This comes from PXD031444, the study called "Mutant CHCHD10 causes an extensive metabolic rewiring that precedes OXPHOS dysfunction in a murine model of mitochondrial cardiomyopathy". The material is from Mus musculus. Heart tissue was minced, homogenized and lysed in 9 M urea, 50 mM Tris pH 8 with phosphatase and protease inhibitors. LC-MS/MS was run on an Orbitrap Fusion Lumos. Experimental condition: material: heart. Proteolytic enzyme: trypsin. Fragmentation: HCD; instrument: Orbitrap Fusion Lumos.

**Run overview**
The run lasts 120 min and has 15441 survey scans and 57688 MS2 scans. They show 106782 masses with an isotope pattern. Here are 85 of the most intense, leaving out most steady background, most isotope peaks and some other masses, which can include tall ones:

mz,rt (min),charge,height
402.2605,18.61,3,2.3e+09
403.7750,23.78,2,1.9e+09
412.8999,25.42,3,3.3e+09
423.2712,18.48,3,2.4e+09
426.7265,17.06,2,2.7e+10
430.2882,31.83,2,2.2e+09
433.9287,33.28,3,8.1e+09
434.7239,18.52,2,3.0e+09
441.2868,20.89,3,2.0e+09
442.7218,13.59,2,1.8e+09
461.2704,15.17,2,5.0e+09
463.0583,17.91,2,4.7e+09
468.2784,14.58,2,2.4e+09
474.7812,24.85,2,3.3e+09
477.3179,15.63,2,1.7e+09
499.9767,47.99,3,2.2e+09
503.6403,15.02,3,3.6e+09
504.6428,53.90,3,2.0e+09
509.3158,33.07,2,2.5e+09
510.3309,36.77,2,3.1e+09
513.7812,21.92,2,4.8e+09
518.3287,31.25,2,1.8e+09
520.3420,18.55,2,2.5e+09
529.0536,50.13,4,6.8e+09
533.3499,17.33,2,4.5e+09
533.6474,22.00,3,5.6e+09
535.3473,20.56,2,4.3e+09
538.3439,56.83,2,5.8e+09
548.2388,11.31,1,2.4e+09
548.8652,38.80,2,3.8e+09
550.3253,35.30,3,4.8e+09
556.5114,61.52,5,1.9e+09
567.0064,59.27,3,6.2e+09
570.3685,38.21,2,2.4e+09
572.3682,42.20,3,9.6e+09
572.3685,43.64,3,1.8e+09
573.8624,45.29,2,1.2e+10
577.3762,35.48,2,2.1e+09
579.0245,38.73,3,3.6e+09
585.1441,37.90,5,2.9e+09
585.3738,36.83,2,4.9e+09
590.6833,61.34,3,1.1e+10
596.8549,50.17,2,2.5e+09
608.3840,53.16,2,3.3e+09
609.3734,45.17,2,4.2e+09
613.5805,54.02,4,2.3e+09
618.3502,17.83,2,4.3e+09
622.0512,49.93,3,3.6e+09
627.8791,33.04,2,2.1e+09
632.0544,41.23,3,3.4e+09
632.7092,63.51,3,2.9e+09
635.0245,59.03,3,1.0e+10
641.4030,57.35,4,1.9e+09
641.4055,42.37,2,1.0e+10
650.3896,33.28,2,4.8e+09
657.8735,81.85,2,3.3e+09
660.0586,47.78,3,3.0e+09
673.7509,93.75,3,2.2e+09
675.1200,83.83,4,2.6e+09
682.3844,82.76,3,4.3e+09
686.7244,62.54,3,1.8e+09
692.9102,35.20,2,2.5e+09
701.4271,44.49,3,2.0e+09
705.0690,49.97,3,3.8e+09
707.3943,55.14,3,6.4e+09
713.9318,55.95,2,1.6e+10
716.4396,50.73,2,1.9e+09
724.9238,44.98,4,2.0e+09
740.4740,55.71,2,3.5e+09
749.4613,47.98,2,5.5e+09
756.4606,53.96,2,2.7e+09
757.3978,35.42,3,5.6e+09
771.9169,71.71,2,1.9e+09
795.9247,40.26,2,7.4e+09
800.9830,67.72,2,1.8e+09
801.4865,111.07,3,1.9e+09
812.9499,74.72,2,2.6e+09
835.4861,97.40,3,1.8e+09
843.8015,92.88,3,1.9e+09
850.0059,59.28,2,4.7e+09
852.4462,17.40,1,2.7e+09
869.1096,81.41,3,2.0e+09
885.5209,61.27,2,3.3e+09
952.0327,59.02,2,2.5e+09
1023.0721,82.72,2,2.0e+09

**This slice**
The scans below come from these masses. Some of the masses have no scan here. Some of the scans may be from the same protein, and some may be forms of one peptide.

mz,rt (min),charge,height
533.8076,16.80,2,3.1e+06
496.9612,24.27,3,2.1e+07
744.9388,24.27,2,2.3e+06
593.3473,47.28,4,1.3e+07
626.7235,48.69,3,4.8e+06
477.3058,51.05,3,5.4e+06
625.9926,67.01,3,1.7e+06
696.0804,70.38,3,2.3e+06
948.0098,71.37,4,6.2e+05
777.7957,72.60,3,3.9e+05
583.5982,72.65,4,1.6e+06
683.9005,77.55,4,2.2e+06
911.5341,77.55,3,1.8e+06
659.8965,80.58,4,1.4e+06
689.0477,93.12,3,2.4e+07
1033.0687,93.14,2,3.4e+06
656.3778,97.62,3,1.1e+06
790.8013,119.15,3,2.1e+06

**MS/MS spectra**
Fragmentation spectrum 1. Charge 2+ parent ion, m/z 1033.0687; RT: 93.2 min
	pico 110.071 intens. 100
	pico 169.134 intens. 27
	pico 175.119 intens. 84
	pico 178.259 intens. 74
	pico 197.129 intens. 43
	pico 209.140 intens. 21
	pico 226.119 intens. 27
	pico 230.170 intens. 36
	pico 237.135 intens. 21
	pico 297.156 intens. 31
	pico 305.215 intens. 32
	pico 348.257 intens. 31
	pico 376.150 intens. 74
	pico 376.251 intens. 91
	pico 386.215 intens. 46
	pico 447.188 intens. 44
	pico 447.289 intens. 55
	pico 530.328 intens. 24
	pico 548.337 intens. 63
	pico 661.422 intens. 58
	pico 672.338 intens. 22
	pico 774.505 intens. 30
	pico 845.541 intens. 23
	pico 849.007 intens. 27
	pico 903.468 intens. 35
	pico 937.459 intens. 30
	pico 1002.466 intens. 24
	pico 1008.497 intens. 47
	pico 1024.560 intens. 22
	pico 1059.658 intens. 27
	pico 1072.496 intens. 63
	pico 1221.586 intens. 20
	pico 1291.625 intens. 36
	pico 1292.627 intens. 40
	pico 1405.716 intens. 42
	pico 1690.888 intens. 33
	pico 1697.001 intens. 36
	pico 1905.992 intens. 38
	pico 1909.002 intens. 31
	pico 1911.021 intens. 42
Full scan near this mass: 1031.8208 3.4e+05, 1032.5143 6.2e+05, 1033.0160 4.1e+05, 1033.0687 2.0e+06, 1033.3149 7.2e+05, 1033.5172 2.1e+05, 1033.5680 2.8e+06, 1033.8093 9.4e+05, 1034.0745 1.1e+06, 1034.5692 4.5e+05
Peptide matches:
1) (+304.21)-AATIIATSEGSLWGLDR (secure)
Fragment assignments: 175.119 -> y1, 305.215 -> cleaved tag, 348.257 -> a1, 376.251 -> b1, 447.289 -> b2, 530.328 -> b3-H2O, 548.337 -> b3, 661.422 -> b4, 774.505 -> b5, 845.541 -> b6, 903.468 -> y8, 1024.560 -> p-NH3++, 1291.625 -> y12, 1292.627 -> y12 isotope

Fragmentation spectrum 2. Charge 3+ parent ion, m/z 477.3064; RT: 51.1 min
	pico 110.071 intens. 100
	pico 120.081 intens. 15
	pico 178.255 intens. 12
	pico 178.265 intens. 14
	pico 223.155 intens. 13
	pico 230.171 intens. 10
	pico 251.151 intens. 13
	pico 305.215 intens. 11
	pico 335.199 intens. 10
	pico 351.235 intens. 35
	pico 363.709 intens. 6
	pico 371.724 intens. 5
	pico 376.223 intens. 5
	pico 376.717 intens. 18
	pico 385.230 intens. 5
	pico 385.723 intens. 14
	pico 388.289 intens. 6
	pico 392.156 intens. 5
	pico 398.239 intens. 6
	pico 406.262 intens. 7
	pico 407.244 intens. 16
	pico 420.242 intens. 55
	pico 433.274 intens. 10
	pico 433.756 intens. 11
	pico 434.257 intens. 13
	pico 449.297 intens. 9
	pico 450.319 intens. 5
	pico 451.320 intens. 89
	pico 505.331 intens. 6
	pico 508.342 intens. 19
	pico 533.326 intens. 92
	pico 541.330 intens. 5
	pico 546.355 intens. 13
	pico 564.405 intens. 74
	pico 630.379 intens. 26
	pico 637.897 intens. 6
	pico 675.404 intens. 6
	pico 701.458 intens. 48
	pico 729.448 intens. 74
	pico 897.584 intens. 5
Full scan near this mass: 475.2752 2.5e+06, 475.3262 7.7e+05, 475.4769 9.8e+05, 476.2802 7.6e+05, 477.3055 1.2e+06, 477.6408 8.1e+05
Peptide matches:
1) (+304.21)-DLPVHLK(+304.21) (secure)
Fragment assignments: 110.071 -> imm. H, 223.155 -> internal-HL-CO, 251.151 -> internal-HL, 305.215 -> cleaved tag, 351.235 -> y3++, 420.242 -> b1, 433.756 -> b5++, 449.297 -> y5++, 451.320 -> y1, 505.331 -> a2, 533.326 -> b2, 564.405 -> y2, 630.379 -> b3, 701.458 -> y3, 729.448 -> b4, 897.584 -> y5

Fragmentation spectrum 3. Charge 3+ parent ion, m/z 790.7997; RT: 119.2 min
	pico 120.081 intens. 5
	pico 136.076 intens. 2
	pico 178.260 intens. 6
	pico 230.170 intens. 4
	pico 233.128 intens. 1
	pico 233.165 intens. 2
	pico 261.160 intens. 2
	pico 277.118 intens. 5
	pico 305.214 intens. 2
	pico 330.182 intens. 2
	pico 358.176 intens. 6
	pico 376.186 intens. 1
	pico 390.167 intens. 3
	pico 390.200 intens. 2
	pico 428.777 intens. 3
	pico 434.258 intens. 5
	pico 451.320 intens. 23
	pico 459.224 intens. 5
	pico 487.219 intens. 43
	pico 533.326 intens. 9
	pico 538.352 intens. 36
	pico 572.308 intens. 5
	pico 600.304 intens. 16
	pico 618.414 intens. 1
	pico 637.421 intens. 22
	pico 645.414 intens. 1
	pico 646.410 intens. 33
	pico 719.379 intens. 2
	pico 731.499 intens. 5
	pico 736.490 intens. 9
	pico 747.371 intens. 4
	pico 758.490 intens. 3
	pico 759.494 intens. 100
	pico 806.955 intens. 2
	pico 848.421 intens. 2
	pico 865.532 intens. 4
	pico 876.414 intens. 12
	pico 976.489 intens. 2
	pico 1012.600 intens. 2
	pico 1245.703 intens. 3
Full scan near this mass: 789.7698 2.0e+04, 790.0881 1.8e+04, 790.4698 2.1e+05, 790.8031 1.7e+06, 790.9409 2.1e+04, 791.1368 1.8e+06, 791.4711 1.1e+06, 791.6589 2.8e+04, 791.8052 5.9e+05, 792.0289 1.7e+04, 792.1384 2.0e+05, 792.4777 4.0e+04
Peptide matches:
1) (+304.21)-EVLIPPYELFEVVSK(+304.21) (secure)
Fragment assignments: 120.081 -> imm. F, 136.076 -> imm. Y, 233.165 -> internal-LF-CO, 261.160 -> internal-LF, 277.118 -> internal-FE, 305.214 -> cleaved tag, 358.176 -> internal-PPY, 376.186 -> internal-FEV, 390.167 -> internal-PYE, 390.200 -> internal-ELF, 434.258 -> b1, 451.320 -> y1, 487.219 -> internal-PPYE, 533.326 -> b2, 538.352 -> y2, 600.304 -> internal-PPYEL, 618.414 -> a3, 637.421 -> y3, 646.410 -> b3, 731.499 -> a4, 736.490 -> y4, 747.371 -> internal-PPYELF, 759.494 -> b4, 865.532 -> y5, 1012.600 -> y6, 1245.703 -> b8

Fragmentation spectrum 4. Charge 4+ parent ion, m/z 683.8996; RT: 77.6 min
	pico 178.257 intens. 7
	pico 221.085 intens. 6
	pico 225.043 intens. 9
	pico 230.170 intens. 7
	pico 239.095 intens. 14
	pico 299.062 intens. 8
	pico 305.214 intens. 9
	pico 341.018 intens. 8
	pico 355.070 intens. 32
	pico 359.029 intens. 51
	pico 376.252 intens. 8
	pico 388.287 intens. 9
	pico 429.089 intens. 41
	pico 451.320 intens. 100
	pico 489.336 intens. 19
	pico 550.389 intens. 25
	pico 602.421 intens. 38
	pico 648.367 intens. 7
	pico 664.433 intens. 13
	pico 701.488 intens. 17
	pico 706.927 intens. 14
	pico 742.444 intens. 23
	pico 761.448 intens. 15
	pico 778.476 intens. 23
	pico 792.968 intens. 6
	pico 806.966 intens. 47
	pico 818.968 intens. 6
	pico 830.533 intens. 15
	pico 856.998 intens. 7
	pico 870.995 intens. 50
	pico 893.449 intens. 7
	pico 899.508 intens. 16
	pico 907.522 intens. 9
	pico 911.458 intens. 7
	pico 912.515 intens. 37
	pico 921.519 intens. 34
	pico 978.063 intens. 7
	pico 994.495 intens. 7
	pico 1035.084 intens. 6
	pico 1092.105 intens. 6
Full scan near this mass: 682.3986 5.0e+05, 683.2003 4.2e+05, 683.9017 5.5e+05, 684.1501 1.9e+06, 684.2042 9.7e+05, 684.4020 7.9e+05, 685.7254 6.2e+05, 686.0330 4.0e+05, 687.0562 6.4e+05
Peptide matches:
1) (+304.21)-ALIVEPSRELAEQTLNNVK(+304.21) (secure)
Fragment assignments: 305.214 -> cleaved tag, 376.252 -> b1, 451.320 -> y1, 489.336 -> b2, 550.389 -> y2, 602.421 -> b3, 664.433 -> y3, 701.488 -> b4, 706.927 -> b10++, 742.444 -> b11++, 761.448 -> y4-NH3, 778.476 -> y4, 806.966 -> b12++, 830.533 -> b5, 870.995 -> b13++, 912.515 -> b14-H2O++, 921.519 -> b14++, 978.063 -> b15++, 1035.084 -> b16++, 1092.105 -> b17++

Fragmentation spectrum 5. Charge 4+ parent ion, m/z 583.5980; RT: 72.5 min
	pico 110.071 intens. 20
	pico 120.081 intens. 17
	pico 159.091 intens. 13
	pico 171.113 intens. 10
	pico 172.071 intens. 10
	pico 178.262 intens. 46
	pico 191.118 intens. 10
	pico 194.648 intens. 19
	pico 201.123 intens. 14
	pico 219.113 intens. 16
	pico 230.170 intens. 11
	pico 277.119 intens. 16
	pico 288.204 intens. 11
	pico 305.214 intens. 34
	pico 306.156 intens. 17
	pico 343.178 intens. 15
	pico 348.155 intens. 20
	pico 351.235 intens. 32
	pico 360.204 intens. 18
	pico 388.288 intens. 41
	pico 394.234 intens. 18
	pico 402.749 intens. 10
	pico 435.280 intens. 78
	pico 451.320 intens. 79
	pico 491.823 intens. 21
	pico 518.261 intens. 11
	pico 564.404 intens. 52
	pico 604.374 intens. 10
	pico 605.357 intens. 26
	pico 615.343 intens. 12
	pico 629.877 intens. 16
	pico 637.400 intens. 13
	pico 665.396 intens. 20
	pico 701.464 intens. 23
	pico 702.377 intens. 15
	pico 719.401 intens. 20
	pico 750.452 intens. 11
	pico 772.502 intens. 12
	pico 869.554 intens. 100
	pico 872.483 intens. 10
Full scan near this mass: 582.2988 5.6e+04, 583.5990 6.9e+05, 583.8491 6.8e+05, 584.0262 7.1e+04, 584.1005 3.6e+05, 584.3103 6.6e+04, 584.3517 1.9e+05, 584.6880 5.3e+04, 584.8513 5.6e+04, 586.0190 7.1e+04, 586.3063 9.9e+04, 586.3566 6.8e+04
Peptide matches:
1) NGK(+304.21)DLGLAFEIPAHIK(+304.21) (secure)
Fragment assignments: 110.071 -> imm. H, 120.081 -> imm. F, 171.113 -> internal-LG, 172.071 -> b2, 191.118 -> internal-AF-CO, 219.113 -> internal-AF, 277.119 -> internal-FE, 305.214 -> cleaved tag, 306.156 -> internal-PAH, 348.155 -> internal-AFE, 351.235 -> y3++, 360.204 -> b4++, 435.280 -> y5++, 451.320 -> y1, 491.823 -> y6++, 564.404 -> y2, 604.374 -> b3, 605.357 -> internal-GK(+304.21)D, 629.877 -> y8++, 665.396 -> y9++, 701.464 -> y3, 702.377 -> b4-NH3, 719.401 -> b4, 750.452 -> y11++, 772.502 -> y4, 869.554 -> y5, 872.483 -> b6-NH3

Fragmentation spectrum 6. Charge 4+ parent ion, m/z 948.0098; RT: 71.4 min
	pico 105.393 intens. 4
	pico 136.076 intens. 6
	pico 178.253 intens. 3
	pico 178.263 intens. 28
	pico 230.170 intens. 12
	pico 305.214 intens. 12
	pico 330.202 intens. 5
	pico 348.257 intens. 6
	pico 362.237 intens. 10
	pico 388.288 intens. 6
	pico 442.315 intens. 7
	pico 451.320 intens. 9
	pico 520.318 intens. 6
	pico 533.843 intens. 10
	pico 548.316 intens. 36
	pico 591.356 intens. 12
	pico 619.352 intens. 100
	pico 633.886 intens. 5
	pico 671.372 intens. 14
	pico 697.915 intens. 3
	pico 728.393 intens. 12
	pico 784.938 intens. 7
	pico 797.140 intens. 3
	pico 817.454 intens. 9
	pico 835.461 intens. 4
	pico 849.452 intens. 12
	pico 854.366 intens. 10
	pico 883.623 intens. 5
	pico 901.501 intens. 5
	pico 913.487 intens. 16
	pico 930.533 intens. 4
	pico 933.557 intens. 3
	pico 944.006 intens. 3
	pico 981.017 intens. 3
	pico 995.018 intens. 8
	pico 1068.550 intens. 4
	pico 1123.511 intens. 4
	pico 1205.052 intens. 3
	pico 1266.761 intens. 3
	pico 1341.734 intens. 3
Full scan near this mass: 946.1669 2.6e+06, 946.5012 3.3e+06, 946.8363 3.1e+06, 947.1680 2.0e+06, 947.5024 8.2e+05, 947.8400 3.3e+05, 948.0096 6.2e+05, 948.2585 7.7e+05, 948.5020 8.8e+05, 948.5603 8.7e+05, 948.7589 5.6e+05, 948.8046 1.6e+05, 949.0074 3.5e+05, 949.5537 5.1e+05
Peptide matches:
1) (+304.21)-TK(+304.21)IDC(+57.02)DNLEQYFMQQGGGPDK(+304.21)K(+304.21) (secure)
Fragment assignments: 136.076 -> imm. Y, 305.214 -> cleaved tag, 442.315 -> y2++, 451.320 -> y1, 533.843 -> b4++, 633.886 -> y7++, 671.372 -> b6++, 697.915 -> y8++, 728.393 -> b7++, 784.938 -> b8++, 849.452 -> b9++, 883.623 -> y2, 913.487 -> b10++, 995.018 -> b11++, 1068.550 -> b12++, 1266.761 -> y7, 1341.734 -> b6

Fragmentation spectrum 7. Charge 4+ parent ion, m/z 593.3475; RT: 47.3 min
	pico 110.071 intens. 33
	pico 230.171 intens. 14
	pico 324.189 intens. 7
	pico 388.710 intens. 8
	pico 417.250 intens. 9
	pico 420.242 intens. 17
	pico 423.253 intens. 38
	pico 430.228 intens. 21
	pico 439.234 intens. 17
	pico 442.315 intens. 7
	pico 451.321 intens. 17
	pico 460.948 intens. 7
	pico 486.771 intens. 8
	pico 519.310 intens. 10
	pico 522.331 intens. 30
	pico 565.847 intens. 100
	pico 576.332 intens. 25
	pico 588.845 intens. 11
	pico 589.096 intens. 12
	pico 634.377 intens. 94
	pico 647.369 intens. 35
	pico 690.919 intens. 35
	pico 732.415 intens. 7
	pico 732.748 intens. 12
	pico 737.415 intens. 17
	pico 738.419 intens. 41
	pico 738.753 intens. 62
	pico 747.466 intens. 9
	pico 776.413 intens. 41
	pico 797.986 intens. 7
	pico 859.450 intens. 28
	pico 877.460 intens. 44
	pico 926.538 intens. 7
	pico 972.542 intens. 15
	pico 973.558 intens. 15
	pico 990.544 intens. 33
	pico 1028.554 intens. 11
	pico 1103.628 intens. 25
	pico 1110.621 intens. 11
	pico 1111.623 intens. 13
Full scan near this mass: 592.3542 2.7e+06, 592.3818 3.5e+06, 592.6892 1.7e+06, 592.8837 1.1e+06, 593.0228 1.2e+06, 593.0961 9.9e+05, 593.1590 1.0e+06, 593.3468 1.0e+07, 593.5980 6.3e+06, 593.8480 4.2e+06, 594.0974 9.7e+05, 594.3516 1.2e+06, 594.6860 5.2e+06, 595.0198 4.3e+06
Peptide matches:
1) (+304.21)-DVGAETLLHSC(+57.02)K(+304.21)K(+304.21) (secure)
Fragment assignments: 110.071 -> imm. H, 420.242 -> b1, 423.253 -> y5+++, 442.315 -> y2++, 451.321 -> y1, 460.948 -> y6+++, 519.310 -> b2, 522.331 -> y3++, 565.847 -> y4++, 576.332 -> b3, 588.845 -> p-H2O++++, 589.096 -> p-NH3++++, 634.377 -> y5++, 647.369 -> b4, 690.919 -> y6++, 747.466 -> y7++, 776.413 -> b5, 797.986 -> y8++, 859.450 -> b6-H2O, 877.460 -> b6, 926.538 -> y11++, 972.542 -> b7-H2O, 990.544 -> b7, 1103.628 -> b8

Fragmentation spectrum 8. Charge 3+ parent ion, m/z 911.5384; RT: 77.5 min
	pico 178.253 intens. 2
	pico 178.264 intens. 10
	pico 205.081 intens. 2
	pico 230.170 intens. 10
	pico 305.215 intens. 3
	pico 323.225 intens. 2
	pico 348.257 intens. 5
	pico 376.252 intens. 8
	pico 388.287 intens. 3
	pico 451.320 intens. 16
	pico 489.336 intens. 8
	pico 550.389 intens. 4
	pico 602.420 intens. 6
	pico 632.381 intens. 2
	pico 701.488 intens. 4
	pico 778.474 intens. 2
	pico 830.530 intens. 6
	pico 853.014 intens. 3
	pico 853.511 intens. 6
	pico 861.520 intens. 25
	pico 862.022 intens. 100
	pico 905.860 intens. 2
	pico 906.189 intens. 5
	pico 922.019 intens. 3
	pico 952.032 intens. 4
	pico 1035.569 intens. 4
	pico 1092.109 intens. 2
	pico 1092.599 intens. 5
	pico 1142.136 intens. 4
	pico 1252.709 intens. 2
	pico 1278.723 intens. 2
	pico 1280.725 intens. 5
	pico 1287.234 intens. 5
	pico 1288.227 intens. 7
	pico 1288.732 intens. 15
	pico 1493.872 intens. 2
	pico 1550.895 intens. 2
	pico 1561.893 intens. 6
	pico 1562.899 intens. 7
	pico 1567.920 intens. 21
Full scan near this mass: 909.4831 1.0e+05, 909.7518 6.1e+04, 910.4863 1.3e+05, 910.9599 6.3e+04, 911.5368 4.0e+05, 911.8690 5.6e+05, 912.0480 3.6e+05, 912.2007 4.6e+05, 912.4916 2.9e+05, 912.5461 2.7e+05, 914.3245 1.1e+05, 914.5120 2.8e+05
Same neutral mass as scan 4, in a different charge state and at about the same time. The peaks in common include scan 4's b2, b3, b4, b5, b17++, y1, y2 and y4.
Peptide matches:
1) (+304.21)-ALIVEPSRELAEQTLNNVK(+304.21) (probable)
Fragment assignments: 305.215 -> cleaved tag, 348.257 -> a1, 376.252 -> b1, 451.320 -> y1, 489.336 -> b2, 550.389 -> y2, 602.420 -> b3, 701.488 -> b4, 778.474 -> y4, 830.530 -> b5, 905.860 -> p-NH3+++, 906.189 -> p-NH3+++ isotope, 952.032 -> y14++, 1092.109 -> b17++

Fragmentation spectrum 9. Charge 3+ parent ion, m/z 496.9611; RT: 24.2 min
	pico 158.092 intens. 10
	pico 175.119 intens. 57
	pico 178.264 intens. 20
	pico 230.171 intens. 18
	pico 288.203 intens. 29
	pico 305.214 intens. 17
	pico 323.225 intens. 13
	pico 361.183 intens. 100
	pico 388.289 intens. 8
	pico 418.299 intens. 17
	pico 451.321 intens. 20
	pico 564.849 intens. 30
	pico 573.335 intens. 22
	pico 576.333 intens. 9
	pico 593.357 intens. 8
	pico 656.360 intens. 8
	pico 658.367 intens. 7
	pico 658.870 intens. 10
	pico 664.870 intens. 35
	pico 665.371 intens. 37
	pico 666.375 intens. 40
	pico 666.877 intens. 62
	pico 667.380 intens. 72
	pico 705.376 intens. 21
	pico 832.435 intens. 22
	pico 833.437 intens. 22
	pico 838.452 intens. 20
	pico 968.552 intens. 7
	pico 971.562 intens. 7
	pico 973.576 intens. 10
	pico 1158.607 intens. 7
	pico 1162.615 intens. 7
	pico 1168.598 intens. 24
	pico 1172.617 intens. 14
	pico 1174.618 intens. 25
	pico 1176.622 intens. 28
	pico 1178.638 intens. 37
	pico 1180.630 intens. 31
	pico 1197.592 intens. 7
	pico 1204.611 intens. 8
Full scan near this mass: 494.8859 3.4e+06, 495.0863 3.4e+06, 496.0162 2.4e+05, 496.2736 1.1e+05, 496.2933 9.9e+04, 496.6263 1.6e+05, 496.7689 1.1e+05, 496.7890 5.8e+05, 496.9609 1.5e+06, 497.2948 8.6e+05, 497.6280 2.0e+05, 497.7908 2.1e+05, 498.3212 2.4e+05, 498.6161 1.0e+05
Peptide matches:
1) (+304.21)-IYK(+304.21)DGER (probable)
Fragment assignments: 158.092 -> y1-NH3, 175.119 -> y1, 305.214 -> cleaved tag, 361.183 -> y3, 418.299 -> b1, 564.849 -> b4++, 593.357 -> b5++

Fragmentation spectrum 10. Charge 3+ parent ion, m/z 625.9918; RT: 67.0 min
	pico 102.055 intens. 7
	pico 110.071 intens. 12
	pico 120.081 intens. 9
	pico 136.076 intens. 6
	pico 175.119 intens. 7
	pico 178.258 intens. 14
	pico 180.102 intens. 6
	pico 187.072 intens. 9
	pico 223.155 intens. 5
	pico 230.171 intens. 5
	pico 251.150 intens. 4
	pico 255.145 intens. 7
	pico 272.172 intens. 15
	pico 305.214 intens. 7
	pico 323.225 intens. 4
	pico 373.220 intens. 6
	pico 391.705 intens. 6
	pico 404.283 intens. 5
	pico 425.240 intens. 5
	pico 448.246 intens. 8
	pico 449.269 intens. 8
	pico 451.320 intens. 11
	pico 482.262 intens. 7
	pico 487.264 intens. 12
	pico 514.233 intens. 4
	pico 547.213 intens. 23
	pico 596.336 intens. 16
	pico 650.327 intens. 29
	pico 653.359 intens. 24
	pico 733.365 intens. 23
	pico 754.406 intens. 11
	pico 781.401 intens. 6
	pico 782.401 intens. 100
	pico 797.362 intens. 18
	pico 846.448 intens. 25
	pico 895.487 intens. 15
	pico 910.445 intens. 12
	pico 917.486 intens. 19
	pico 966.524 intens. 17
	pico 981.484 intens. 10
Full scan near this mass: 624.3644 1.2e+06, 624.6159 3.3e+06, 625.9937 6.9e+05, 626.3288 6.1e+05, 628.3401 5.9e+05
Peptide matches:
1) (+304.21)-GSFGELALM(+15.99)YNTPR (secure)
Fragment assignments: 102.055 -> imm. E, 120.081 -> imm. F, 136.076 -> imm. Y, 175.119 -> y1, 187.072 -> internal-GE, 255.145 -> y2-NH3, 272.172 -> y2, 305.214 -> cleaved tag, 373.220 -> y3, 449.269 -> b2, 487.264 -> y4, 596.336 -> b3, 650.327 -> y5, 653.359 -> b4, 733.365 -> y6-CH4SO, 754.406 -> a5, 782.401 -> b5, 797.362 -> y6, 846.448 -> y7-CH4SO, 895.487 -> b6, 910.445 -> y7, 917.486 -> y8-CH4SO, 966.524 -> b7, 981.484 -> y8

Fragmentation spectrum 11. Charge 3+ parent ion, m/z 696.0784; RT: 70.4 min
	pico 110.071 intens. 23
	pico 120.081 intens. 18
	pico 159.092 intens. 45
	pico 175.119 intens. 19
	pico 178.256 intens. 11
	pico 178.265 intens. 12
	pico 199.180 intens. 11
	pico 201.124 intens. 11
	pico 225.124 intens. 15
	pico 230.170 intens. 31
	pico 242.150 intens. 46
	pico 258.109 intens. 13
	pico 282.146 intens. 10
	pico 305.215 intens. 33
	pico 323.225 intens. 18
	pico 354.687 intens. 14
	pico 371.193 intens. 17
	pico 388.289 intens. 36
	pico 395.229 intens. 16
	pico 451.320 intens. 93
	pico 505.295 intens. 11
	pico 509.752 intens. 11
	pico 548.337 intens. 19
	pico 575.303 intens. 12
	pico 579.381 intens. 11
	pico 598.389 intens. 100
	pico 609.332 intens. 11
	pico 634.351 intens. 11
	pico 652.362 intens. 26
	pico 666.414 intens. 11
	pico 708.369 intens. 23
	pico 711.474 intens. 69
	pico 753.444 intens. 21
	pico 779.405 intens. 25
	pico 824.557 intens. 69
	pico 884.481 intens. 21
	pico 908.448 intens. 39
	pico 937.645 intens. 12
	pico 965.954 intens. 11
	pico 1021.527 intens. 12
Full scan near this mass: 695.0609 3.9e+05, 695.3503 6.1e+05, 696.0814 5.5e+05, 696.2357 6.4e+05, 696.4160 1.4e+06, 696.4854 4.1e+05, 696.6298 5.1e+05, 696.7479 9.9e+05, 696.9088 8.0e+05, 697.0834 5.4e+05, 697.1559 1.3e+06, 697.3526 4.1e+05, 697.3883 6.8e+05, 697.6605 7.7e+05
Peptide matches:
1) LQEAC(+57.02)K(+304.21)DILLFK(+304.21) (secure)
Fragment assignments: 120.081 -> imm. F, 225.124 -> b2-NH3, 242.150 -> b2, 258.109 -> internal-QE, 305.215 -> cleaved tag, 371.193 -> b3, 451.320 -> y1, 548.337 -> internal-K(+304.21)D, 575.303 -> b7++, 598.389 -> y2, 708.369 -> internal-C(+57.02)K(+304.21)D, 711.474 -> y3, 779.405 -> internal-AC(+57.02)K(+304.21)D, 824.557 -> y4, 937.645 -> y5

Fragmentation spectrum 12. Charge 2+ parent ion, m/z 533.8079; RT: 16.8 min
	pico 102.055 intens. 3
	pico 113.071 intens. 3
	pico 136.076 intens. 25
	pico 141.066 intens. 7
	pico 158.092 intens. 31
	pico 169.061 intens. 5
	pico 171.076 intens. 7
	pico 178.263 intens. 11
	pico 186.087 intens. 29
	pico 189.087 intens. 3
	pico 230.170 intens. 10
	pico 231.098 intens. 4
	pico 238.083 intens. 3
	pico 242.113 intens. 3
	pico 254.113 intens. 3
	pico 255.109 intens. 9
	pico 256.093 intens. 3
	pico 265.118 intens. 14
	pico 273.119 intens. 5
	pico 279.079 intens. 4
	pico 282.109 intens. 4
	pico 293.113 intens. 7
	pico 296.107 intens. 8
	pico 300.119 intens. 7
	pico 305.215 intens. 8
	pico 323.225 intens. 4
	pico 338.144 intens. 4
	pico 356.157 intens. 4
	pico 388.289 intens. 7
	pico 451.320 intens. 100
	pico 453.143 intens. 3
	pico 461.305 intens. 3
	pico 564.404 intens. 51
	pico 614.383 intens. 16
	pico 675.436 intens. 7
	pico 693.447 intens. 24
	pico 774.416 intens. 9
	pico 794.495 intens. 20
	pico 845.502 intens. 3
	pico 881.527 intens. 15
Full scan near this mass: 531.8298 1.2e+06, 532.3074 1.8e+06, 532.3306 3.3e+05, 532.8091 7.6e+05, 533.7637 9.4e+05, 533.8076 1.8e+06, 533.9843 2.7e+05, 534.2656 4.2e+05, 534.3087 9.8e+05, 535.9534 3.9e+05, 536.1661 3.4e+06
Peptide matches:
1) NASTELK(+304.21) (secure)
Fragment assignments: 102.055 -> imm. E, 158.092 -> a2, 169.061 -> b2-NH3, 171.076 -> internal-ST-H2O, 186.087 -> b2, 189.087 -> internal-ST, 231.098 -> internal-TE, 255.109 -> b3-H2O, 256.093 -> b3-NH3, 273.119 -> b3, 305.215 -> cleaved tag, 356.157 -> b4-H2O, 451.320 -> y1, 564.404 -> y2, 675.436 -> y3-H2O, 693.447 -> y3, 794.495 -> y4, 881.527 -> y5

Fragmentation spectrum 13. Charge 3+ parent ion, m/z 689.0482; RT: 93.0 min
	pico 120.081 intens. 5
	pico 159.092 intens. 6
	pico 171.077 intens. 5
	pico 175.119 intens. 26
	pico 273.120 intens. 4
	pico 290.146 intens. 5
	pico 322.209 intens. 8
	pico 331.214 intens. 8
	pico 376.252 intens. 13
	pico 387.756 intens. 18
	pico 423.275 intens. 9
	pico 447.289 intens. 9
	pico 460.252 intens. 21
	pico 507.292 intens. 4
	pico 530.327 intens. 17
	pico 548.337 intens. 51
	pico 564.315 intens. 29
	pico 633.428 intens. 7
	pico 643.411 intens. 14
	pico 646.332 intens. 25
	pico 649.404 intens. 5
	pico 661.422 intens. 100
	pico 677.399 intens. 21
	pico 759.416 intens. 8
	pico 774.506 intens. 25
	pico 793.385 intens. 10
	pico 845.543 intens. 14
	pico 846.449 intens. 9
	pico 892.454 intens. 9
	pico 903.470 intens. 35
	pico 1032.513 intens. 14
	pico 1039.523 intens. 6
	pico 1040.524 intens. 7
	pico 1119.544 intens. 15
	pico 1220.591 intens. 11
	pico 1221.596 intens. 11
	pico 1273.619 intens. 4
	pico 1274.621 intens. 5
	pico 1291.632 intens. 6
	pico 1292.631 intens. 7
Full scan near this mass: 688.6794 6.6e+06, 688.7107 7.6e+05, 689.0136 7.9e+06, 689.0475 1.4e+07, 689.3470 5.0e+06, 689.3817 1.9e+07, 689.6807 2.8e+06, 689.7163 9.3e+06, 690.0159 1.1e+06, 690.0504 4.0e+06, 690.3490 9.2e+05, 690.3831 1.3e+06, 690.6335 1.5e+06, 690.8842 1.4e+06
The same neutral mass as scan 1, in a different charge state and at about the same time. Recurring here: that scan's b2, b3, b4, b5, b6, y1, y8 and y12.
Peptide matches:
1) (+304.21)-AATIIATSEGSLWGLDR (secure)
Fragment assignments: 159.092 -> imm. W, 175.119 -> y1, 273.120 -> y2-NH3, 290.146 -> y2, 376.252 -> b1, 447.289 -> b2, 460.252 -> y4, 530.327 -> b3-H2O, 548.337 -> b3, 633.428 -> a4, 643.411 -> b4-H2O, 646.332 -> y5, 661.422 -> b4, 759.416 -> y6, 774.506 -> b5, 845.543 -> b6, 846.449 -> y7, 903.470 -> y8, 1032.513 -> y9, 1119.544 -> y10, 1220.591 -> y11, 1221.596 -> y11 isotope, 1273.619 -> y12-H2O, 1274.621 -> y12-H2O isotope, 1291.632 -> y12, 1292.631 -> y12 isotope

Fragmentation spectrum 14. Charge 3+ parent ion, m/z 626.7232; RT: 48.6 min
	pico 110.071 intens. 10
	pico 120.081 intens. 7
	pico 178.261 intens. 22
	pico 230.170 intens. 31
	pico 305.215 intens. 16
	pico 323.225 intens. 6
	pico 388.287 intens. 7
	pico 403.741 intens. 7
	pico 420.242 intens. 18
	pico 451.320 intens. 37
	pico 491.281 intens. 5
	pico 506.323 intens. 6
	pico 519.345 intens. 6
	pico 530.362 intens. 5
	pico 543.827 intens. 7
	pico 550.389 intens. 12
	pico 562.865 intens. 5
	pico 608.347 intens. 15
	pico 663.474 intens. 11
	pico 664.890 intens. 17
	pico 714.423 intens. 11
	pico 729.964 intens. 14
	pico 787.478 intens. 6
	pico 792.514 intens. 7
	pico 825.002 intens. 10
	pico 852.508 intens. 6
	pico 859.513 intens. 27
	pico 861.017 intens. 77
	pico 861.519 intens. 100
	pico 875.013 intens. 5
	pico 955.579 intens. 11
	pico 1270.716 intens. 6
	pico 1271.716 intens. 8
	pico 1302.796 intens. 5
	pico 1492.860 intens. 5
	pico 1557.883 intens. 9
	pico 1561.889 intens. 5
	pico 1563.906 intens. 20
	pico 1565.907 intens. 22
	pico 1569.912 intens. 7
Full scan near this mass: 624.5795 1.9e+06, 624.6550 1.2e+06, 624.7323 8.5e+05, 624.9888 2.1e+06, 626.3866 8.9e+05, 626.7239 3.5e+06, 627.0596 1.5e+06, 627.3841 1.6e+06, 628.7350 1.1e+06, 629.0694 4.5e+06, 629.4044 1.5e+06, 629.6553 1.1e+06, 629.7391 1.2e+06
Peptide matches:
1) (+304.21)-DAK(+304.21)YELVK(+304.21) (secure)
Fragment assignments: 305.215 -> cleaved tag, 420.242 -> b1, 451.320 -> y1, 491.281 -> b2, 543.827 -> b4++, 550.389 -> y2, 608.347 -> b5++, 663.474 -> y3, 664.890 -> b6++, 714.423 -> b7++, 729.964 -> y7++, 792.514 -> y4, 955.579 -> y5

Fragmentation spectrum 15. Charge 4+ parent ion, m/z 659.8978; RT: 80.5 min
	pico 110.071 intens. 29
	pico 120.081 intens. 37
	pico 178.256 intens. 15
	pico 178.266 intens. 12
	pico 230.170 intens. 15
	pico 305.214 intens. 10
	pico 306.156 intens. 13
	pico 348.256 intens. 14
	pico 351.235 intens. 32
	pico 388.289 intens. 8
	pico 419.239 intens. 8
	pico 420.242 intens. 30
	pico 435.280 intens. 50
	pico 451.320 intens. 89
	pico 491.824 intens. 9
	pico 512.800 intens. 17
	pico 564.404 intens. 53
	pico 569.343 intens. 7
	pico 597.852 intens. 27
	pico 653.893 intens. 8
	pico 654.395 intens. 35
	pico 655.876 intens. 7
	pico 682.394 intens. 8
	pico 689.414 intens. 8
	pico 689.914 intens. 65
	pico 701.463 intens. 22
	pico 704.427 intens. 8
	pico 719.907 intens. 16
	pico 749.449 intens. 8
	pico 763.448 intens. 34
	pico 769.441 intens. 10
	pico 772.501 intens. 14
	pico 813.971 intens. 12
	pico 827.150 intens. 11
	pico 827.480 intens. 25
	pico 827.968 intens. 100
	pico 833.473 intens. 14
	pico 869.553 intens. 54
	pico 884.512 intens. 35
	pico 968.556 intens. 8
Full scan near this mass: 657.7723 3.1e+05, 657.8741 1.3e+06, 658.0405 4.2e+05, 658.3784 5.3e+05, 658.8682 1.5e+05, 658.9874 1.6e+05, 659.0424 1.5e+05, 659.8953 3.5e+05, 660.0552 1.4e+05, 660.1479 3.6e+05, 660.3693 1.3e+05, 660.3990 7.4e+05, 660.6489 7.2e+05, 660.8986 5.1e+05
Against scan 5, the neutral mass is about 305.20 Da heavier. Shared peaks include that scan's y1, y2, y3, y3++, y4, y5, y5++ and y6++. Shifted by that mass, divided by the ion's charge: that scan's b4++ to 512.800.
Peptide matches:
1) (+304.21)-N(+0.98)GK(+304.21)DLGLAFEIPAHIK(+304.21) (secure)
Fragment assignments: 110.071 -> imm. H, 120.081 -> imm. F, 305.214 -> cleaved tag, 306.156 -> internal-PAH, 351.235 -> y3++, 419.239 -> internal-IPAH, 420.242 -> b1, 435.280 -> y5++, 451.320 -> y1, 491.824 -> y6++, 512.800 -> b4++, 564.404 -> y2, 569.343 -> b5++, 597.852 -> b6++, 654.395 -> b7++, 689.914 -> b8++, 701.463 -> y3, 763.448 -> b9++, 772.501 -> y4, 827.968 -> b10++, 869.553 -> y5, 884.512 -> b11++, 968.556 -> b13++

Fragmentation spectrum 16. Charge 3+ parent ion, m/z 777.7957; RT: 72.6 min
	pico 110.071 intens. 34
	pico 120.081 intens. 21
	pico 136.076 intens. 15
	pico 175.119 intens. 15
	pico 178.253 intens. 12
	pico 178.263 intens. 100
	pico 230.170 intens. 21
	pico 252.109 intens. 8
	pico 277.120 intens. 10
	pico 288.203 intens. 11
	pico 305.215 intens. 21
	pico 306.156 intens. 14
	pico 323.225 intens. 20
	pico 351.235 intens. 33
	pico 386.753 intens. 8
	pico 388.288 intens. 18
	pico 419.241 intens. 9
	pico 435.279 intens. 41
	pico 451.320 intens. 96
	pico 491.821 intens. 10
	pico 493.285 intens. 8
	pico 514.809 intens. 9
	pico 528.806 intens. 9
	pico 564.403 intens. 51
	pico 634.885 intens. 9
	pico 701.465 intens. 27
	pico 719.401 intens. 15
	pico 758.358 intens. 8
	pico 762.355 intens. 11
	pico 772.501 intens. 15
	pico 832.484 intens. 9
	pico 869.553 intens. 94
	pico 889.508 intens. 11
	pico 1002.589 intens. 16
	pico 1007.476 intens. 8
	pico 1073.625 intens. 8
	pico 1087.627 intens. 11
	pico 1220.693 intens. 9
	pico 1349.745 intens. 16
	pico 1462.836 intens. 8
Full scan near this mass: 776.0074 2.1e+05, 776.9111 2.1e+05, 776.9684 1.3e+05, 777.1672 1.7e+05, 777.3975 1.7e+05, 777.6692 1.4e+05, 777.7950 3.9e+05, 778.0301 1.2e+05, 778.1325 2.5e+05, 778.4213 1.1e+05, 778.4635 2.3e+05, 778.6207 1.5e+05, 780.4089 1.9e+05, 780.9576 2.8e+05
The same neutral mass as scan 5, in a different charge state and at about the same time. Recurring here: scan 5's y1, y2, y3, y3++, y4, y5, y5++ and y6++.
Peptide matches:
1) NGK(+304.21)DLGLAFEIPAHIK(+304.21) (secure)
Fragment assignments: 110.071 -> imm. H, 120.081 -> imm. F, 277.120 -> internal-FE, 305.215 -> cleaved tag, 306.156 -> internal-PAH, 351.235 -> y3++, 386.753 -> y4++, 419.241 -> internal-IPAH, 435.279 -> y5++, 451.320 -> y1, 491.821 -> y6++, 493.285 -> b7-NH3++, 528.806 -> b8-NH3++, 564.403 -> y2, 701.465 -> y3, 719.401 -> b4, 772.501 -> y4, 832.484 -> b5, 869.553 -> y5, 889.508 -> b6, 1002.589 -> b7, 1073.625 -> b8, 1220.693 -> b9, 1349.745 -> b10, 1462.836 -> b11

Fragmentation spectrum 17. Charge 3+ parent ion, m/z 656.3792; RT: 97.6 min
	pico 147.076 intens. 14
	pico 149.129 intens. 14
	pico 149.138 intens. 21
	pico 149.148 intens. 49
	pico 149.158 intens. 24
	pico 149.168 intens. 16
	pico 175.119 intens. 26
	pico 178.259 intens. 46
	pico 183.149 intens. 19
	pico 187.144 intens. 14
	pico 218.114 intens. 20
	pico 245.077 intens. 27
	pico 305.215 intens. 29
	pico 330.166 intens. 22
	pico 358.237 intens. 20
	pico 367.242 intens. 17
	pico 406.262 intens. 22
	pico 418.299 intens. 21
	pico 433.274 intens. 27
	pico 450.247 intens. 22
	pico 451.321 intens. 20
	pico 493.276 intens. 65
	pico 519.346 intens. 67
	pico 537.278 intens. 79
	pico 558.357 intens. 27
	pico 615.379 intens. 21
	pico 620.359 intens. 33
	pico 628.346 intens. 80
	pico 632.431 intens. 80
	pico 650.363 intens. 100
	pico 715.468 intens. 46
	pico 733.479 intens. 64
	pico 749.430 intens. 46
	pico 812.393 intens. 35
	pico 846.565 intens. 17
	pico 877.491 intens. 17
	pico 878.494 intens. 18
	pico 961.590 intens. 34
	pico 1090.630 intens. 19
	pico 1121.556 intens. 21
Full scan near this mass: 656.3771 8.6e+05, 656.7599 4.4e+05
Peptide matches:
1) (+304.21)-TLLTLDEQVLSFQR (secure)
Fragment assignments: 175.119 -> y1, 245.077 -> internal-DE, 305.215 -> cleaved tag, 330.166 -> internal-TLD, 406.262 -> b1, 450.247 -> y3, 519.346 -> b2, 537.278 -> y4, 632.431 -> b3, 650.363 -> y5, 715.468 -> b4-H2O, 733.479 -> b4, 749.430 -> y6, 846.565 -> b5, 877.491 -> y7, 878.494 -> y7 isotope, 961.590 -> b6, 1090.630 -> b7, 1121.556 -> y9

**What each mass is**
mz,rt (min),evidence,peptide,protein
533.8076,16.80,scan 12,NASTELK(+304.21),Psmd5 (or a close relative)
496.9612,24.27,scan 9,(+304.21)-IYK(+304.21)DGER,Prkar2a
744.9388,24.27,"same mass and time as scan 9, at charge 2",(+304.21)-IYK(+304.21)DGER,Prkar2a
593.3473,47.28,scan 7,(+304.21)-DVGAETLLHSC(+57.02)K(+304.21)K(+304.21),Cndp2
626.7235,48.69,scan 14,(+304.21)-DAK(+304.21)YELVK(+304.21),Psmd5
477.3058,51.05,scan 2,(+304.21)-DLPVHLK(+304.21),Cox7a1
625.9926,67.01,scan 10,(+304.21)-GSFGELALM(+15.99)YNTPR,Prkar2a (or a close relative)
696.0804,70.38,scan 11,LQEAC(+57.02)K(+304.21)DILLFK(+304.21),Prkar2a (or a close relative)
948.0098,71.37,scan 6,(+304.21)-TK(+304.21)IDC(+57.02)DNLEQYFMQQGGGPDK(+304.21)K(+304.21),Ddx1
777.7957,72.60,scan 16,NGK(+304.21)DLGLAFEIPAHIK(+304.21),Ddx1
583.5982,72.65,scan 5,NGK(+304.21)DLGLAFEIPAHIK(+304.21),Ddx1
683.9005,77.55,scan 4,(+304.21)-ALIVEPSRELAEQTLNNVK(+304.21),Ddx1
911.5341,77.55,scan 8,(+304.21)-ALIVEPSRELAEQTLNNVK(+304.21),Ddx1
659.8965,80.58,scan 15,(+304.21)-N(+0.98)GK(+304.21)DLGLAFEIPAHIK(+304.21),Ddx1
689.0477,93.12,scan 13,(+304.21)-AATIIATSEGSLWGLDR,Prkar2a
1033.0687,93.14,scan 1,(+304.21)-AATIIATSEGSLWGLDR,Prkar2a
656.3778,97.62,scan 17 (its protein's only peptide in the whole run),(+304.21)-TLLTLDEQVLSFQR,Sipa1 (rests on one peptide)
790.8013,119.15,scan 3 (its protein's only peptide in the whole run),(+304.21)-EVLIPPYELFEVVSK(+304.21),Art4 (rests on one peptide)

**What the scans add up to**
- Scans 1, 9, 10, 11 and 13: 4 peptides of cAMP-dependent protein kinase type II-alpha regulatory subunit (Prkar2a, P12367). These scans cover residues 127-138, 201-231 and 278-284 of its 401 residues. 2 of the peptides could also come from a close relative.
- Scans 4, 5, 6, 8, 15 and 16: 3 peptides of ATP-dependent RNA helicase DDX1 (Ddx1, Q91VR5). These scans cover residues 208-223, 289-307 and 515-536 of its 740 residues.
- Scans 12 and 14: 2 peptides of 26S proteasome non-ATPase regulatory subunit 5 (Psmd5, Q8BJY1). These scans cover residues 352-358 and 454-461 of its 504 residues. 1 of the peptides could also come from a close relative.